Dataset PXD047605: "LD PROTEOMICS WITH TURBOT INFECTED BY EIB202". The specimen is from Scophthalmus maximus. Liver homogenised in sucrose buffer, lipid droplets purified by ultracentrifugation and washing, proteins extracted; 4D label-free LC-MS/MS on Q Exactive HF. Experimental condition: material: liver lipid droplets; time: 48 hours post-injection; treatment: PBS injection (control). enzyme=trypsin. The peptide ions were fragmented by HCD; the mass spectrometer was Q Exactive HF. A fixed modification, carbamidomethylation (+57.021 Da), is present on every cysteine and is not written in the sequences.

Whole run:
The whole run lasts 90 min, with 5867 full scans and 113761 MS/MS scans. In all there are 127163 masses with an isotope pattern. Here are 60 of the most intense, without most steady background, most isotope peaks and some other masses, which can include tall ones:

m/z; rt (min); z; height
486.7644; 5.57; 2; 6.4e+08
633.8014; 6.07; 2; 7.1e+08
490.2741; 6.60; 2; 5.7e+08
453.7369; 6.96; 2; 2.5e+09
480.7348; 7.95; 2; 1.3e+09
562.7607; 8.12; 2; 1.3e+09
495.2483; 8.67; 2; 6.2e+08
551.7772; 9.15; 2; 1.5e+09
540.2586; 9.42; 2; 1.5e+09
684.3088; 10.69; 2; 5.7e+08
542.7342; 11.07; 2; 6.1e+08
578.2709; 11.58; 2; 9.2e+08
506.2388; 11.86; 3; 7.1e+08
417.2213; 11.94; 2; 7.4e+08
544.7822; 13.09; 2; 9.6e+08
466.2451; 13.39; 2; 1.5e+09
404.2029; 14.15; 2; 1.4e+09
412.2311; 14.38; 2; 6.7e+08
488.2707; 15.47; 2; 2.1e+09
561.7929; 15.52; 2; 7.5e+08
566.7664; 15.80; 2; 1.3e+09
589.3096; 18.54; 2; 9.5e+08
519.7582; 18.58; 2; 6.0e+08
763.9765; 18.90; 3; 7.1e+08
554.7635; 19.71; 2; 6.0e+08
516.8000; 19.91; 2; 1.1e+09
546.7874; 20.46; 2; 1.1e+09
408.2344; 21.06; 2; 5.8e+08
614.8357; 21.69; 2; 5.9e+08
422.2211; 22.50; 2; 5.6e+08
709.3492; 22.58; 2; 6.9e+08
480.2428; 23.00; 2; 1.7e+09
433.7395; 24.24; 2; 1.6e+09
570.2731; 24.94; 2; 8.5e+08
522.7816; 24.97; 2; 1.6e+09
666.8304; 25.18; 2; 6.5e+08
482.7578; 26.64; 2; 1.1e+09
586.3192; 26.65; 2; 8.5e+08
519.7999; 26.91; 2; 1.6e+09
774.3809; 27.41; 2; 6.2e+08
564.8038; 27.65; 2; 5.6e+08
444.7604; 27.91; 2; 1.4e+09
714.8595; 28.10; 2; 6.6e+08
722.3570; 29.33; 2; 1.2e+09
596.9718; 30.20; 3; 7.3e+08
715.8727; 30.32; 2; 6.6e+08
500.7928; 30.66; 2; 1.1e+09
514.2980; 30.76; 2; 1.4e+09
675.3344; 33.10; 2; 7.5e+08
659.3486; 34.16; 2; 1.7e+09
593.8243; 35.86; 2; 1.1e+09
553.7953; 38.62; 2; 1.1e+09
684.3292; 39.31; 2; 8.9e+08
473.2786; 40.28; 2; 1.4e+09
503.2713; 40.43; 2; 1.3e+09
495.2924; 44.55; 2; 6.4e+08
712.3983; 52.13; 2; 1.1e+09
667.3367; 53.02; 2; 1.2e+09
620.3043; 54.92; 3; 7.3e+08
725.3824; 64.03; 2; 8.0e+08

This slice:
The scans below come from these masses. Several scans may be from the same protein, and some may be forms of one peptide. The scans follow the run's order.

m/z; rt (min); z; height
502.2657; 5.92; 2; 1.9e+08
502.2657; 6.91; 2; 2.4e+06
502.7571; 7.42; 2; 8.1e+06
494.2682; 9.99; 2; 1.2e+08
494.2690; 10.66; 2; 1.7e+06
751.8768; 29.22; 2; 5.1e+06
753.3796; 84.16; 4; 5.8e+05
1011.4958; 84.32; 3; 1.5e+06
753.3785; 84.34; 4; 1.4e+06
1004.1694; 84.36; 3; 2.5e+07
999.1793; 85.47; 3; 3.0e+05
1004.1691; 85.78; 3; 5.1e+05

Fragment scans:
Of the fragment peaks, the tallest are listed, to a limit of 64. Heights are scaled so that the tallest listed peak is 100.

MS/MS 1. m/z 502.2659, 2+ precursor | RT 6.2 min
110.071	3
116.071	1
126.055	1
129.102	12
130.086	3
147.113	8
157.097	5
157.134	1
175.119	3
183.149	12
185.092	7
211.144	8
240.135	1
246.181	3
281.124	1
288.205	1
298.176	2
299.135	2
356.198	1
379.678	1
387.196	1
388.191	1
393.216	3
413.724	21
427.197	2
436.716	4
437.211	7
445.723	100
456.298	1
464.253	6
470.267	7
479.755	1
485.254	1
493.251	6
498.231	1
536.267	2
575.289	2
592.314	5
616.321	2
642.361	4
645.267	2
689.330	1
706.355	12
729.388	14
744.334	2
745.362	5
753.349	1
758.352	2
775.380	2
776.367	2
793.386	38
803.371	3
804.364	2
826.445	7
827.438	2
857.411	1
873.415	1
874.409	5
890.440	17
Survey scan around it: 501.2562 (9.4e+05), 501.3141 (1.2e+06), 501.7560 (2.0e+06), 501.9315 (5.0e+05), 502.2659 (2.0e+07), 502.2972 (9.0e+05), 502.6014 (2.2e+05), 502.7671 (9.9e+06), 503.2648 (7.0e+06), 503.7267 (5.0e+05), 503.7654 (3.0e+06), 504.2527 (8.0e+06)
Candidate: LPSNQAM(+15.99)VK, probability 99%
Source protein: Flavin-containing monooxygenase (SMAX5B_017607, A0A2U9C3Z0)
Assignments: {"129.102": "y(1)-H2O", "130.086": "y(1)-NH3", "147.113": "y(1)", "157.097": "PS-CO internal", "183.149": "a(2)", "185.092": "PS internal", "211.144": "b(2)", "246.181": "y(2)", "281.124": "PSN-H2O internal", "298.176": "b(3)", "299.135": "PSN internal", "388.191": "y(7)-H2O 2+", "393.216": "y(3)", "413.724": "y(8)-CH4SO 2+", "436.716": "y(8)-H2O 2+", "437.211": "y(8)-NH3 2+", "445.723": "y(8) 2+", "464.253": "y(4)", "470.267": "parent-CH4SO 2+", "498.231": "PSNQA internal", "575.289": "y(5)-NH3", "592.314": "y(5)", "642.361": "y(6)-CH4SO", "645.267": "PSNQAM(+15.99) internal", "689.330": "y(6)-NH3", "706.355": "y(6)", "729.388": "y(7)-CH4SO", "758.352": "b(7)", "775.380": "y(7)-H2O", "776.367": "y(7)-NH3", "793.386": "y(7)", "826.445": "y(8)-CH4SO", "857.411": "b(8)", "873.415": "y(8)-NH3", "890.440": "y(8)"}

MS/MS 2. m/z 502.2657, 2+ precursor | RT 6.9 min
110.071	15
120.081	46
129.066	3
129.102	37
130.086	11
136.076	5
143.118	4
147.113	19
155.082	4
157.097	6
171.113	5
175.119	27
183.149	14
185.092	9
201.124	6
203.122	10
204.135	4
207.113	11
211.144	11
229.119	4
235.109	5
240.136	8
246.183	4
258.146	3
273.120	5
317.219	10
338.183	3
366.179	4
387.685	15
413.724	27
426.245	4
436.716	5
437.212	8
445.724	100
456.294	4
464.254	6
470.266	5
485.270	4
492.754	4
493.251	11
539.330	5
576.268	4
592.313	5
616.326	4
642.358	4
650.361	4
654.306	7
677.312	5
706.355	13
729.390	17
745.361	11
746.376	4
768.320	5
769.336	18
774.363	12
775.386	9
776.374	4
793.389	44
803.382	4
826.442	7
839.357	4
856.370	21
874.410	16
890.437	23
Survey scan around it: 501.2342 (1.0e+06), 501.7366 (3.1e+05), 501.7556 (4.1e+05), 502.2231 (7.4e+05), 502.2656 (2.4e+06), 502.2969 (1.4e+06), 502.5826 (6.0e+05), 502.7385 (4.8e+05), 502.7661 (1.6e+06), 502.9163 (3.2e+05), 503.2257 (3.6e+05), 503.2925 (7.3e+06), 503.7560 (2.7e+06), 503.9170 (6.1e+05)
Same precursor as scan 1. The peaks in common include scan 1's y(1), y(2), y(4), y(5), y(6), y(7), y(8) and y(8) 2+.
Candidate: LPSNQAM(+15.99)VK, probability 99%
Source protein: Flavin-containing monooxygenase (SMAX5B_017607, A0A2U9C3Z0)
Assignments: {"129.102": "y(1)-H2O", "130.086": "y(1)-NH3", "147.113": "y(1)", "183.149": "a(2)", "211.144": "b(2)", "246.183": "y(2)", "413.724": "y(8)-CH4SO 2+", "436.716": "y(8)-H2O 2+", "437.212": "y(8)-NH3 2+", "445.724": "y(8) 2+", "464.254": "y(4)", "470.266": "parent-CH4SO 2+", "592.313": "y(5)", "642.358": "y(6)-CH4SO", "706.355": "y(6)", "729.390": "y(7)-CH4SO", "793.389": "y(7)", "826.442": "y(8)-CH4SO", "890.437": "y(8)"}

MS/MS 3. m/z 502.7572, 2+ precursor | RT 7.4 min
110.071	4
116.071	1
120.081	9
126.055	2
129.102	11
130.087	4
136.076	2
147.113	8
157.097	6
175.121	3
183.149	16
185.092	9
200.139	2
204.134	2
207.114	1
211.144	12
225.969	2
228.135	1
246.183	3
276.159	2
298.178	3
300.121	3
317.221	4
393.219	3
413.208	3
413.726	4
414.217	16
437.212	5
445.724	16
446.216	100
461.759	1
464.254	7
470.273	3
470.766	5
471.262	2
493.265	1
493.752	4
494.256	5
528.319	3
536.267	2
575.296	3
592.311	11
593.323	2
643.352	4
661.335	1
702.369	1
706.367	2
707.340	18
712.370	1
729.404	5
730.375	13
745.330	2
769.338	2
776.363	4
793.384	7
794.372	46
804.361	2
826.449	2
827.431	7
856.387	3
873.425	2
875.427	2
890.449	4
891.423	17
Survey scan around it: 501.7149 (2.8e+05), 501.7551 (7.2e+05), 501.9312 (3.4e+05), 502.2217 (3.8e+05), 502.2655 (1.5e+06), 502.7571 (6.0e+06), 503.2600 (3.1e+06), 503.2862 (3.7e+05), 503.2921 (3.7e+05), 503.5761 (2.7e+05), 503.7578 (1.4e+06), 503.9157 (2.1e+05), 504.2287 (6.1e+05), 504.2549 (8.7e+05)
Against scan 1, this peptide measures about 0.98 Da heavier. The peaks in common include scan 1's b(2), b(3), y(1), y(2), y(3), y(4) and y(5). Moved by the same mass, divided by the ion's charge: scan 1's y(6) to 707.340, y(7) to 794.372, y(8) to 891.423, y(8) 2+ to 446.216.
Candidate: LPSN(+0.98)QAM(+15.99)VK, probability 99%
Source protein: Flavin-containing monooxygenase (SMAX5B_017607, A0A2U9C3Z0)
Assignments: {"129.102": "y(1)-H2O", "130.087": "y(1)-NH3", "147.113": "y(1)", "157.097": "PS-CO internal", "183.149": "a(2)", "185.092": "PS internal", "211.144": "b(2)", "246.183": "y(2)", "298.178": "b(3)", "300.121": "PSN(+0.98) internal", "393.219": "y(3)", "413.208": "b(4)", "414.217": "y(8)-CH4SO 2+", "437.212": "y(8)-H2O 2+", "446.216": "y(8) 2+", "464.254": "y(4)", "493.752": "parent-H2O 2+", "494.256": "parent-H2O 2+ 13C", "575.296": "y(5)-NH3", "592.311": "y(5)", "707.340": "y(6)", "730.375": "y(7)-CH4SO", "776.363": "y(7)-H2O", "794.372": "y(7)", "827.431": "y(8)-CH4SO", "873.425": "y(8)-H2O", "891.423": "y(8)"}

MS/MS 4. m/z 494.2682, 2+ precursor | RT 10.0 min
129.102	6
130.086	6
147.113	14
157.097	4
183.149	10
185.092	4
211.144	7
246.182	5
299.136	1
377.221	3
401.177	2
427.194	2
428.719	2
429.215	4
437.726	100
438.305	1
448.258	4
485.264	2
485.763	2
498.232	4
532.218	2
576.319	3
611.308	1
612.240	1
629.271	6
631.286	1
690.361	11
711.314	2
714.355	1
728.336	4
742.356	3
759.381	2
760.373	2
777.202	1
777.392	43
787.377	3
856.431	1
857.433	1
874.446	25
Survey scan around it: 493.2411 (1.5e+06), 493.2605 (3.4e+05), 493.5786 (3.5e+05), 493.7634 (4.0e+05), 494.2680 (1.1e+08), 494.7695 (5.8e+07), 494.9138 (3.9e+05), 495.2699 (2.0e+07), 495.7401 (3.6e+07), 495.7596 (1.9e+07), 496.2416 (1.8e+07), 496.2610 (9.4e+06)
Against scan 2, this peptide measures about 16.00 Da lighter. The peaks in common include scan 2's b(2), y(1) and y(2). Moved by the same mass: that scan's y(4) to 448.258, y(5) to 576.319, y(6) to 690.361, y(7) to 777.392, y(8) to 874.446.
Candidate: LPSNQAMVK, probability 99%
Source protein: Flavin-containing monooxygenase (SMAX5B_017607, A0A2U9C3Z0)
Assignments: {"129.102": "y(1)-H2O", "130.086": "y(1)-NH3", "147.113": "y(1)", "157.097": "PS-CO internal", "183.149": "a(2)", "185.092": "PS internal", "211.144": "b(2)", "246.182": "y(2)", "299.136": "PSN internal", "377.221": "y(3)", "401.177": "SNQA internal", "427.194": "PSNQ internal", "428.719": "y(8)-H2O 2+", "429.215": "y(8)-NH3 2+", "437.726": "y(8) 2+", "448.258": "y(4)", "485.264": "parent-H2O 2+", "498.232": "PSNQA internal", "576.319": "y(5)", "629.271": "PSNQAM internal", "690.361": "y(6)", "742.356": "b(7)", "759.381": "y(7)-H2O", "760.373": "y(7)-NH3", "777.392": "y(7)", "856.431": "y(8)-H2O", "857.433": "y(8)-H2O 13C", "874.446": "y(8)"}

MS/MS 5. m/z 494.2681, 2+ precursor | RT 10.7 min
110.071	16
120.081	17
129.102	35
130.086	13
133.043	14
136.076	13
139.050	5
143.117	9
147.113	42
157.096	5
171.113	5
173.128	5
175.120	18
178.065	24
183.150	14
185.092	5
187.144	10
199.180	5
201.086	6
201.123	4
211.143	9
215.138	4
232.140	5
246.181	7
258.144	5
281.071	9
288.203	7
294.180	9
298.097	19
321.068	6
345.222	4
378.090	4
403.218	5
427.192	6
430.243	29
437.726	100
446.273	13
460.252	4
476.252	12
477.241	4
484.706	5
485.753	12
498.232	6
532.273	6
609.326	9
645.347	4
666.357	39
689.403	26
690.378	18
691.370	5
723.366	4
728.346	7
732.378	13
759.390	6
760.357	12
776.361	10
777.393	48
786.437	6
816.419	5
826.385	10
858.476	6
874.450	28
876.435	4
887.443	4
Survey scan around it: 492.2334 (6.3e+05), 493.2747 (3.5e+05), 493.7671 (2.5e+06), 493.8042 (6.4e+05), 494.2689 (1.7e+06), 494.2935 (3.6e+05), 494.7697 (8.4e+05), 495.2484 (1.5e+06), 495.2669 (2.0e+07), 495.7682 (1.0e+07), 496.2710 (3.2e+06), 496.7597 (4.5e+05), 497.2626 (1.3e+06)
Same precursor as scan 4. The peaks in common include scan 4's b(2), y(1), y(2), y(7), y(8) and y(8) 2+.
Candidate: LPSNQAMVK, probability 99%
Source protein: Flavin-containing monooxygenase (SMAX5B_017607, A0A2U9C3Z0)
Assignments: {"129.102": "y(1)-H2O", "130.086": "y(1)-NH3", "147.113": "y(1)", "183.150": "a(2)", "211.143": "b(2)", "246.181": "y(2)", "427.192": "PSNQ internal", "437.726": "y(8) 2+", "485.753": "parent-NH3 2+", "498.232": "PSNQA internal", "777.393": "y(7)", "874.450": "y(8)"}

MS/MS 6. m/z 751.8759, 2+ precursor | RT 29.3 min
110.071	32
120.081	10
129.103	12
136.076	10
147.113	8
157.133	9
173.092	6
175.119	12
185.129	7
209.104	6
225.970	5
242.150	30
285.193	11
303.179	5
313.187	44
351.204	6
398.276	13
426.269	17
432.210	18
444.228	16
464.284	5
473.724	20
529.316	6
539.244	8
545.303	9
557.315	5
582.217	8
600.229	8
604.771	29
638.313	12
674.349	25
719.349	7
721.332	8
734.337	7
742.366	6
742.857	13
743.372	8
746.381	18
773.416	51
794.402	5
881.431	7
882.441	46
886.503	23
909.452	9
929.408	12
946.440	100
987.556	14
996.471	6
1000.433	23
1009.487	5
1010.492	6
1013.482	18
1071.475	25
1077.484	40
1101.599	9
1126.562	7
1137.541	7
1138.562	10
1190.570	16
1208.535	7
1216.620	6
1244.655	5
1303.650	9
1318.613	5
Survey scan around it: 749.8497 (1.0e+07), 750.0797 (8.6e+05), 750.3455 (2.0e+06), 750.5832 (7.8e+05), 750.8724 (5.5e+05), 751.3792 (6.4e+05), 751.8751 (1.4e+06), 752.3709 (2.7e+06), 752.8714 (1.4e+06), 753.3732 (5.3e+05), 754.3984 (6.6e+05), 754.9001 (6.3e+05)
Candidate: ALGAIMPQAEM(+15.99)QAR, probability 99%
Source protein: Flavin-containing monooxygenase (SMAX5B_017607, A0A2U9C3Z0)
Assignments: {"157.133": "a(2)", "175.119": "y(1)", "185.129": "b(2)", "242.150": "b(3)", "285.193": "a(4)", "313.187": "b(4)", "398.276": "a(5)", "426.269": "b(5)", "473.724": "y(8) 2+", "529.316": "a(6)", "539.244": "y(9) 2+", "557.315": "b(6)", "721.332": "y(6)", "743.372": "parent-NH3 2+", "882.441": "y(8)-CH4SO", "929.408": "y(8)-NH3", "946.440": "y(8)", "1013.482": "y(9)-CH4SO", "1077.484": "y(9)", "1126.562": "y(10)-CH4SO", "1190.570": "y(10)", "1318.613": "y(12)"}

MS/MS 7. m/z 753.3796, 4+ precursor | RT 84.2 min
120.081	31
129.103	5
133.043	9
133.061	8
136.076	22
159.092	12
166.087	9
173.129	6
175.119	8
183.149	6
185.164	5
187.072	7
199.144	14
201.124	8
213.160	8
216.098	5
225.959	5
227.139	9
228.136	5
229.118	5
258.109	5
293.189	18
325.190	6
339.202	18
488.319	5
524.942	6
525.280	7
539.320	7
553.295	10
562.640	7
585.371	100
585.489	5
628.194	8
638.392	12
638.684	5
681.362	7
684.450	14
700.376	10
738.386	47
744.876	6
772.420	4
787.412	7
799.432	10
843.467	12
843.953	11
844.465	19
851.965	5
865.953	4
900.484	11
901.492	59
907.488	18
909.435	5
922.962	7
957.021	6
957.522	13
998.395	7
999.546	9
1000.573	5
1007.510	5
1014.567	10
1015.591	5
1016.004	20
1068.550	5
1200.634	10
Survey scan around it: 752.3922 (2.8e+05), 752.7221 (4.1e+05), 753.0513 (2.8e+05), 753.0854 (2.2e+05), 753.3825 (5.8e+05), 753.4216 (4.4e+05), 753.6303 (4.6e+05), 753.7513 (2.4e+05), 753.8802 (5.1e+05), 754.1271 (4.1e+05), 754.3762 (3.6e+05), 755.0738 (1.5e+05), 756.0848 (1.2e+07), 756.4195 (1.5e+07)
Candidate: LSPIQVDFVSYM(+15.99)DDLAGEIGCVPSLLR, probability 99%
Source protein: Flavin-containing monooxygenase (SMAX5B_017607, A0A2U9C3Z0)
Assignments: {"120.081": "imm. F", "133.043": "imm. C(cam)", "136.076": "imm. Y", "173.129": "a(2)", "175.119": "y(1)", "187.072": "GE internal", "201.124": "b(2)", "228.136": "QV internal", "229.118": "DL internal", "258.109": "AGE internal", "293.189": "y(5) 2+", "339.202": "PIQ internal", "488.319": "y(4)", "539.320": "b(5)", "553.295": "PIQVD internal", "585.371": "y(5)", "638.392": "b(6)", "684.450": "y(6)", "844.465": "y(7)", "900.484": "b(8)", "901.492": "y(8)", "999.546": "b(9)", "1014.567": "y(9)", "1200.634": "y(11)"}

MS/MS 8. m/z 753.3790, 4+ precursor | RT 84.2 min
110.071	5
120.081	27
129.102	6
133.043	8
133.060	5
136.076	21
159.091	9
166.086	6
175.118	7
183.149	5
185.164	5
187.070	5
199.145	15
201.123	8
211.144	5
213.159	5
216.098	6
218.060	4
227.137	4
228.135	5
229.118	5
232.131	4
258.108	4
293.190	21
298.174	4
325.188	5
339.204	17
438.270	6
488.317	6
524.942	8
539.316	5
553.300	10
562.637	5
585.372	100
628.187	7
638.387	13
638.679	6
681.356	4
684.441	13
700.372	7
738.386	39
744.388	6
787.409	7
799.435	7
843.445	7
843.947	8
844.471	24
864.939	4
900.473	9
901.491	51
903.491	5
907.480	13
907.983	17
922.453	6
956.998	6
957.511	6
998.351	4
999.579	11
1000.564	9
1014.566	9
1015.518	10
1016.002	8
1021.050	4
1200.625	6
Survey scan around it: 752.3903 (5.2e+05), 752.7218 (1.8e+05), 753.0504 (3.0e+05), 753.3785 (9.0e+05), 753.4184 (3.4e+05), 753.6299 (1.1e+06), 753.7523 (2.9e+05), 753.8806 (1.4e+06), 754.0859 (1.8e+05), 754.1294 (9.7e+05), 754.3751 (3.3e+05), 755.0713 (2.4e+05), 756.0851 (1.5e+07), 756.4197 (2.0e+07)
Same precursor as scan 7 and at about the same time. Shared peaks include that scan's y(4), y(5), y(5) 2+, y(6), y(7), y(8), y(9) and y(11).
Candidate: LSPIQVDFVSYM(+15.99)DDLAGEIGCVPSLLR, probability 99%
Source protein: Flavin-containing monooxygenase (SMAX5B_017607, A0A2U9C3Z0)
Assignments: {"120.081": "imm. F", "133.043": "imm. C(cam)", "136.076": "imm. Y", "175.118": "y(1)", "183.149": "PI-CO internal", "187.070": "GE internal", "201.123": "b(2)", "211.144": "PI internal", "218.060": "GC internal", "228.135": "QV internal", "229.118": "DL internal", "258.108": "AGE internal", "293.190": "y(5) 2+", "298.174": "b(3)", "339.204": "PIQ internal", "438.270": "PIQV internal", "488.317": "y(4)", "539.316": "b(5)", "553.300": "PIQVD internal", "585.372": "y(5)", "638.387": "b(6)", "684.441": "y(6)", "844.471": "y(7)", "900.473": "b(8)", "901.491": "y(8)", "1014.566": "y(9)", "1200.625": "y(11)"}

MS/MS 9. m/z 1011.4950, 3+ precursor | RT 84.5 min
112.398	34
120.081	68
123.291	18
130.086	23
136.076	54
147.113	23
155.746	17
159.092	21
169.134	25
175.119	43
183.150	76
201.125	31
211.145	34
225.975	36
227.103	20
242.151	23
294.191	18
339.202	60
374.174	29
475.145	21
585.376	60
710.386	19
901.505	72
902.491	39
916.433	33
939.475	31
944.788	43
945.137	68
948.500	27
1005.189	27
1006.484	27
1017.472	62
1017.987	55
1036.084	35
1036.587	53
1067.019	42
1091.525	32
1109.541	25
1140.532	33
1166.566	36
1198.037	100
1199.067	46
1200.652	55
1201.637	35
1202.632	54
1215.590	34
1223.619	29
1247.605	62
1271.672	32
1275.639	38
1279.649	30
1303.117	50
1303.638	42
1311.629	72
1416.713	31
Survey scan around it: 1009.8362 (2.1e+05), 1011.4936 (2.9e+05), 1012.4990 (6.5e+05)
Candidate: LSPIQVDFVSYM(+15.99)DDLAGEIGCVPSLLR with a sodium ion in place of a proton (+21.982 Da); the site is not settled, probability 40%; or another sequence or form, probability 60%
Source protein: Flavin-containing monooxygenase (SMAX5B_017607, A0A2U9C3Z0), if the peptide is right
Assignments: {"120.081": "imm. F", "136.076": "imm. Y", "175.119": "y(1)", "201.125": "b(2)", "242.151": "LAG internal", "339.202": "PIQ internal", "585.376": "y(5)", "901.505": "y(8)", "1017.472": "y(18) 2+", "1067.019": "y(19) 2+", "1140.532": "y(20) 2+", "1198.037": "y(21) 2+", "1200.652": "y(11)", "1215.590": "y(22)-CH4SO 2+", "1247.605": "y(22) 2+", "1271.672": "y(12)", "1303.117": "y(23)-NH3 2+", "1311.629": "y(23) 2+", "1416.713": "y(25) 2+"}

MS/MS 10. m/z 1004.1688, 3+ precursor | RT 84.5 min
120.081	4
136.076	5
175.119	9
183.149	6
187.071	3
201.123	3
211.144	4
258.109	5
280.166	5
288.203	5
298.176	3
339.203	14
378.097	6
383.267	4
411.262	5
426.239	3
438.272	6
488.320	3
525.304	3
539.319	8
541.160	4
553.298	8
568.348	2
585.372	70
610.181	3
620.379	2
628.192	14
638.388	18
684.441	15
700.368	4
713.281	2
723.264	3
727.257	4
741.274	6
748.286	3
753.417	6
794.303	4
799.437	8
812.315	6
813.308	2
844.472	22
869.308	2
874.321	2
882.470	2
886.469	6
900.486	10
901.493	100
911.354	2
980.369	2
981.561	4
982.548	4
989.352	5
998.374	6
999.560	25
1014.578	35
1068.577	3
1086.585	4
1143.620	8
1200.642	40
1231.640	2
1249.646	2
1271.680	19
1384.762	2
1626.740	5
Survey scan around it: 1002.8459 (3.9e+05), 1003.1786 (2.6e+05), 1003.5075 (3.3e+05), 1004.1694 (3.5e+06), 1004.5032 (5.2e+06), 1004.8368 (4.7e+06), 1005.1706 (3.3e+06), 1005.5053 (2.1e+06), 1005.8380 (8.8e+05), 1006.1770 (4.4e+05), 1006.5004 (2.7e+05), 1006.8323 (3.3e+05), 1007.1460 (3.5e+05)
Same neutral mass as scan 8, at another charge and at about the same time. Recurring here: scan 8's y(1), y(4), y(5), y(6), y(7), y(8), y(9) and y(11).
Candidate: LSPIQVDFVSYM(+15.99)DDLAGEIGCVPSLLR, probability 99%
Source protein: Flavin-containing monooxygenase (SMAX5B_017607, A0A2U9C3Z0)
Assignments: {"120.081": "imm. F", "136.076": "imm. Y", "175.119": "y(1)", "183.149": "PI-CO internal", "187.071": "GE internal", "201.123": "b(2)", "211.144": "PI internal", "258.109": "AGE internal", "280.166": "b(3)-H2O", "288.203": "y(2)", "298.176": "b(3)", "339.203": "PIQ internal", "378.097": "M(+15.99)DD internal", "383.267": "a(4)", "411.262": "b(4)", "426.239": "SPIQ internal", "438.272": "PIQV internal", "488.320": "y(4)", "539.319": "b(5)", "541.160": "YM(+15.99)DD internal", "553.298": "PIQVD internal", "568.348": "y(5)-NH3", "585.372": "y(5)", "620.379": "b(6)-H2O", "638.388": "b(6)", "684.441": "y(6)", "700.368": "PIQVDF internal", "753.417": "b(7)", "844.472": "y(7)", "882.470": "b(8)-H2O", "900.486": "b(8)", "901.493": "y(8)", "999.560": "b(9)", "1014.578": "y(9)", "1068.577": "b(10)-H2O", "1086.585": "b(10)", "1143.620": "y(10)", "1200.642": "y(11)", "1231.640": "b(11)-H2O", "1249.646": "b(11)", "1271.680": "y(12)", "1384.762": "y(13)", "1626.740": "b(14)"}

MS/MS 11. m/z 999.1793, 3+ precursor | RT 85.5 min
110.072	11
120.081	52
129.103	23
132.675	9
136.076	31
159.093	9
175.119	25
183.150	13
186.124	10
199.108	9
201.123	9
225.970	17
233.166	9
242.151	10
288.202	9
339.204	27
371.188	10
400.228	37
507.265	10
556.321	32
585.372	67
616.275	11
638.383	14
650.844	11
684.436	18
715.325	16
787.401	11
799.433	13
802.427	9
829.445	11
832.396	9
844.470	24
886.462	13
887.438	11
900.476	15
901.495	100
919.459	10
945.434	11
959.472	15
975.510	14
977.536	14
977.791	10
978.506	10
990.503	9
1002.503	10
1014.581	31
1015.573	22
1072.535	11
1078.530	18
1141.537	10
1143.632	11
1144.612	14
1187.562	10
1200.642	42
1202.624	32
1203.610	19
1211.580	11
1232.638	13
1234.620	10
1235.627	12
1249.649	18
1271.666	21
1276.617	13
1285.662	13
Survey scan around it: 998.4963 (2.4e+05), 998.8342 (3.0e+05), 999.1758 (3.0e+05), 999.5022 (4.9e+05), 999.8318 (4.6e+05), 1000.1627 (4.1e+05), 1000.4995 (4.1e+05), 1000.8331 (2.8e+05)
Candidate: LSPIQVDFVSYMDDLAGEIGCVPSLLR with an M+1 precursor, probability 90%
Source protein: Flavin-containing monooxygenase (SMAX5B_017607, A0A2U9C3Z0)
Assignments: {"120.081": "imm. F", "136.076": "imm. Y", "175.119": "y(1)", "201.123": "b(2)", "242.151": "IQ internal", "288.202": "y(2)", "339.204": "PIQ internal", "585.372": "y(5)", "638.383": "b(6)", "684.436": "y(6)", "844.470": "y(7)", "900.476": "b(8)", "901.495": "y(8)", "1014.581": "y(9)", "1143.632": "y(10)", "1200.642": "y(11)", "1232.638": "b(11)-NH3", "1249.649": "b(11)", "1271.666": "y(12)"}

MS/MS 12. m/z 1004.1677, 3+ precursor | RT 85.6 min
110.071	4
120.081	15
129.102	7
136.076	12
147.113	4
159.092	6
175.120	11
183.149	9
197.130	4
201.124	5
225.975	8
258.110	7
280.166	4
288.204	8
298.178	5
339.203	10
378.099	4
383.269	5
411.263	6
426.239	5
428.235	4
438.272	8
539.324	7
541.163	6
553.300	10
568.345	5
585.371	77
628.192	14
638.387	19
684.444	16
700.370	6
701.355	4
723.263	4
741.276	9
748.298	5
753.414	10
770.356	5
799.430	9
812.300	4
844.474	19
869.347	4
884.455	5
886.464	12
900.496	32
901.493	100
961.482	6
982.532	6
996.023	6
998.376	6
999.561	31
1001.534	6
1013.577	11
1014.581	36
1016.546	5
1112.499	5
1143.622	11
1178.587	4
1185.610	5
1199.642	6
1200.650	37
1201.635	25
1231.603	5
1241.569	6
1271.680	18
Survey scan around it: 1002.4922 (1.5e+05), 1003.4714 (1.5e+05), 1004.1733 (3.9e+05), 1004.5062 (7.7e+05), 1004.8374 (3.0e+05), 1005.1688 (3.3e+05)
The same precursor as scan 10. The peaks in common include that scan's y(5), y(6), y(7), y(8), y(9), y(10), y(11) and y(12).
Candidate: LSPIQVDFVSYM(+15.99)DDLAGEIGCVPSLLR, probability 99%
Source protein: Flavin-containing monooxygenase (SMAX5B_017607, A0A2U9C3Z0)
Assignments: {"120.081": "imm. F", "136.076": "imm. Y", "175.120": "y(1)", "197.130": "VP internal", "201.124": "b(2)", "258.110": "AGE internal", "280.166": "b(3)-H2O", "288.204": "y(2)", "298.178": "b(3)", "339.203": "PIQ internal", "378.099": "M(+15.99)DD internal", "383.269": "a(4)", "411.263": "b(4)", "426.239": "SPIQ internal", "438.272": "PIQV internal", "539.324": "b(5)", "541.163": "YM(+15.99)DD internal", "553.300": "PIQVD internal", "568.345": "y(5)-NH3", "585.371": "y(5)", "638.387": "b(6)", "684.444": "y(6)", "700.370": "PIQVDF internal", "753.414": "b(7)", "844.474": "y(7)", "884.455": "y(8)-NH3", "900.496": "b(8)", "901.493": "y(8)", "982.532": "b(9)-NH3", "999.561": "b(9)", "1014.581": "y(9)", "1143.622": "y(10)", "1200.650": "y(11)", "1271.680": "y(12)"}

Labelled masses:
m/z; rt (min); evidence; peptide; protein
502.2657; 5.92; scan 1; LPSNQAM(+15.99)VK; Flavin-containing monooxygenase (A0A2U9C3Z0)
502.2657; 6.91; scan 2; LPSNQAM(+15.99)VK; Flavin-containing monooxygenase (A0A2U9C3Z0)
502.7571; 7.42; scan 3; LPSN(+0.98)QAM(+15.99)VK; Flavin-containing monooxygenase (A0A2U9C3Z0)
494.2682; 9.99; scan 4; LPSNQAMVK; Flavin-containing monooxygenase (A0A2U9C3Z0)
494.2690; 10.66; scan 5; LPSNQAMVK; Flavin-containing monooxygenase (A0A2U9C3Z0)
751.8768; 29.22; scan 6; ALGAIMPQAEM(+15.99)QAR; Flavin-containing monooxygenase (A0A2U9C3Z0)
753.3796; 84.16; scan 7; LSPIQVDFVSYM(+15.99)DDLAGEIGCVPSLLR; Flavin-containing monooxygenase (A0A2U9C3Z0)
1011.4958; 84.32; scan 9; LSPIQVDFVSYM(+15.99)DDLAGEIGCVPSLLR + a sodium ion in place of a proton (+21.982 Da) (site open) (only a guess); Flavin-containing monooxygenase (A0A2U9C3Z0), if the peptide is right
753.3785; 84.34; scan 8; LSPIQVDFVSYM(+15.99)DDLAGEIGCVPSLLR; Flavin-containing monooxygenase (A0A2U9C3Z0)
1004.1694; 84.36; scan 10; LSPIQVDFVSYM(+15.99)DDLAGEIGCVPSLLR; Flavin-containing monooxygenase (A0A2U9C3Z0)
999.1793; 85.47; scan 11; LSPIQVDFVSYMDDLAGEIGCVPSLLR with an M+1 precursor; Flavin-containing monooxygenase (A0A2U9C3Z0)
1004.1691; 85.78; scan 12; LSPIQVDFVSYM(+15.99)DDLAGEIGCVPSLLR; Flavin-containing monooxygenase (A0A2U9C3Z0)

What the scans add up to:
- Scans 1, 2, 3, 4, 5, 6, 7, 8, 10, 11 and 12: 3 peptides of Flavin-containing monooxygenase (SMAX5B_017607, A0A2U9C3Z0). These scans cover residues 662-675, 687-695 and 713-739 of its 840 residues. Scan 9 may belong here too.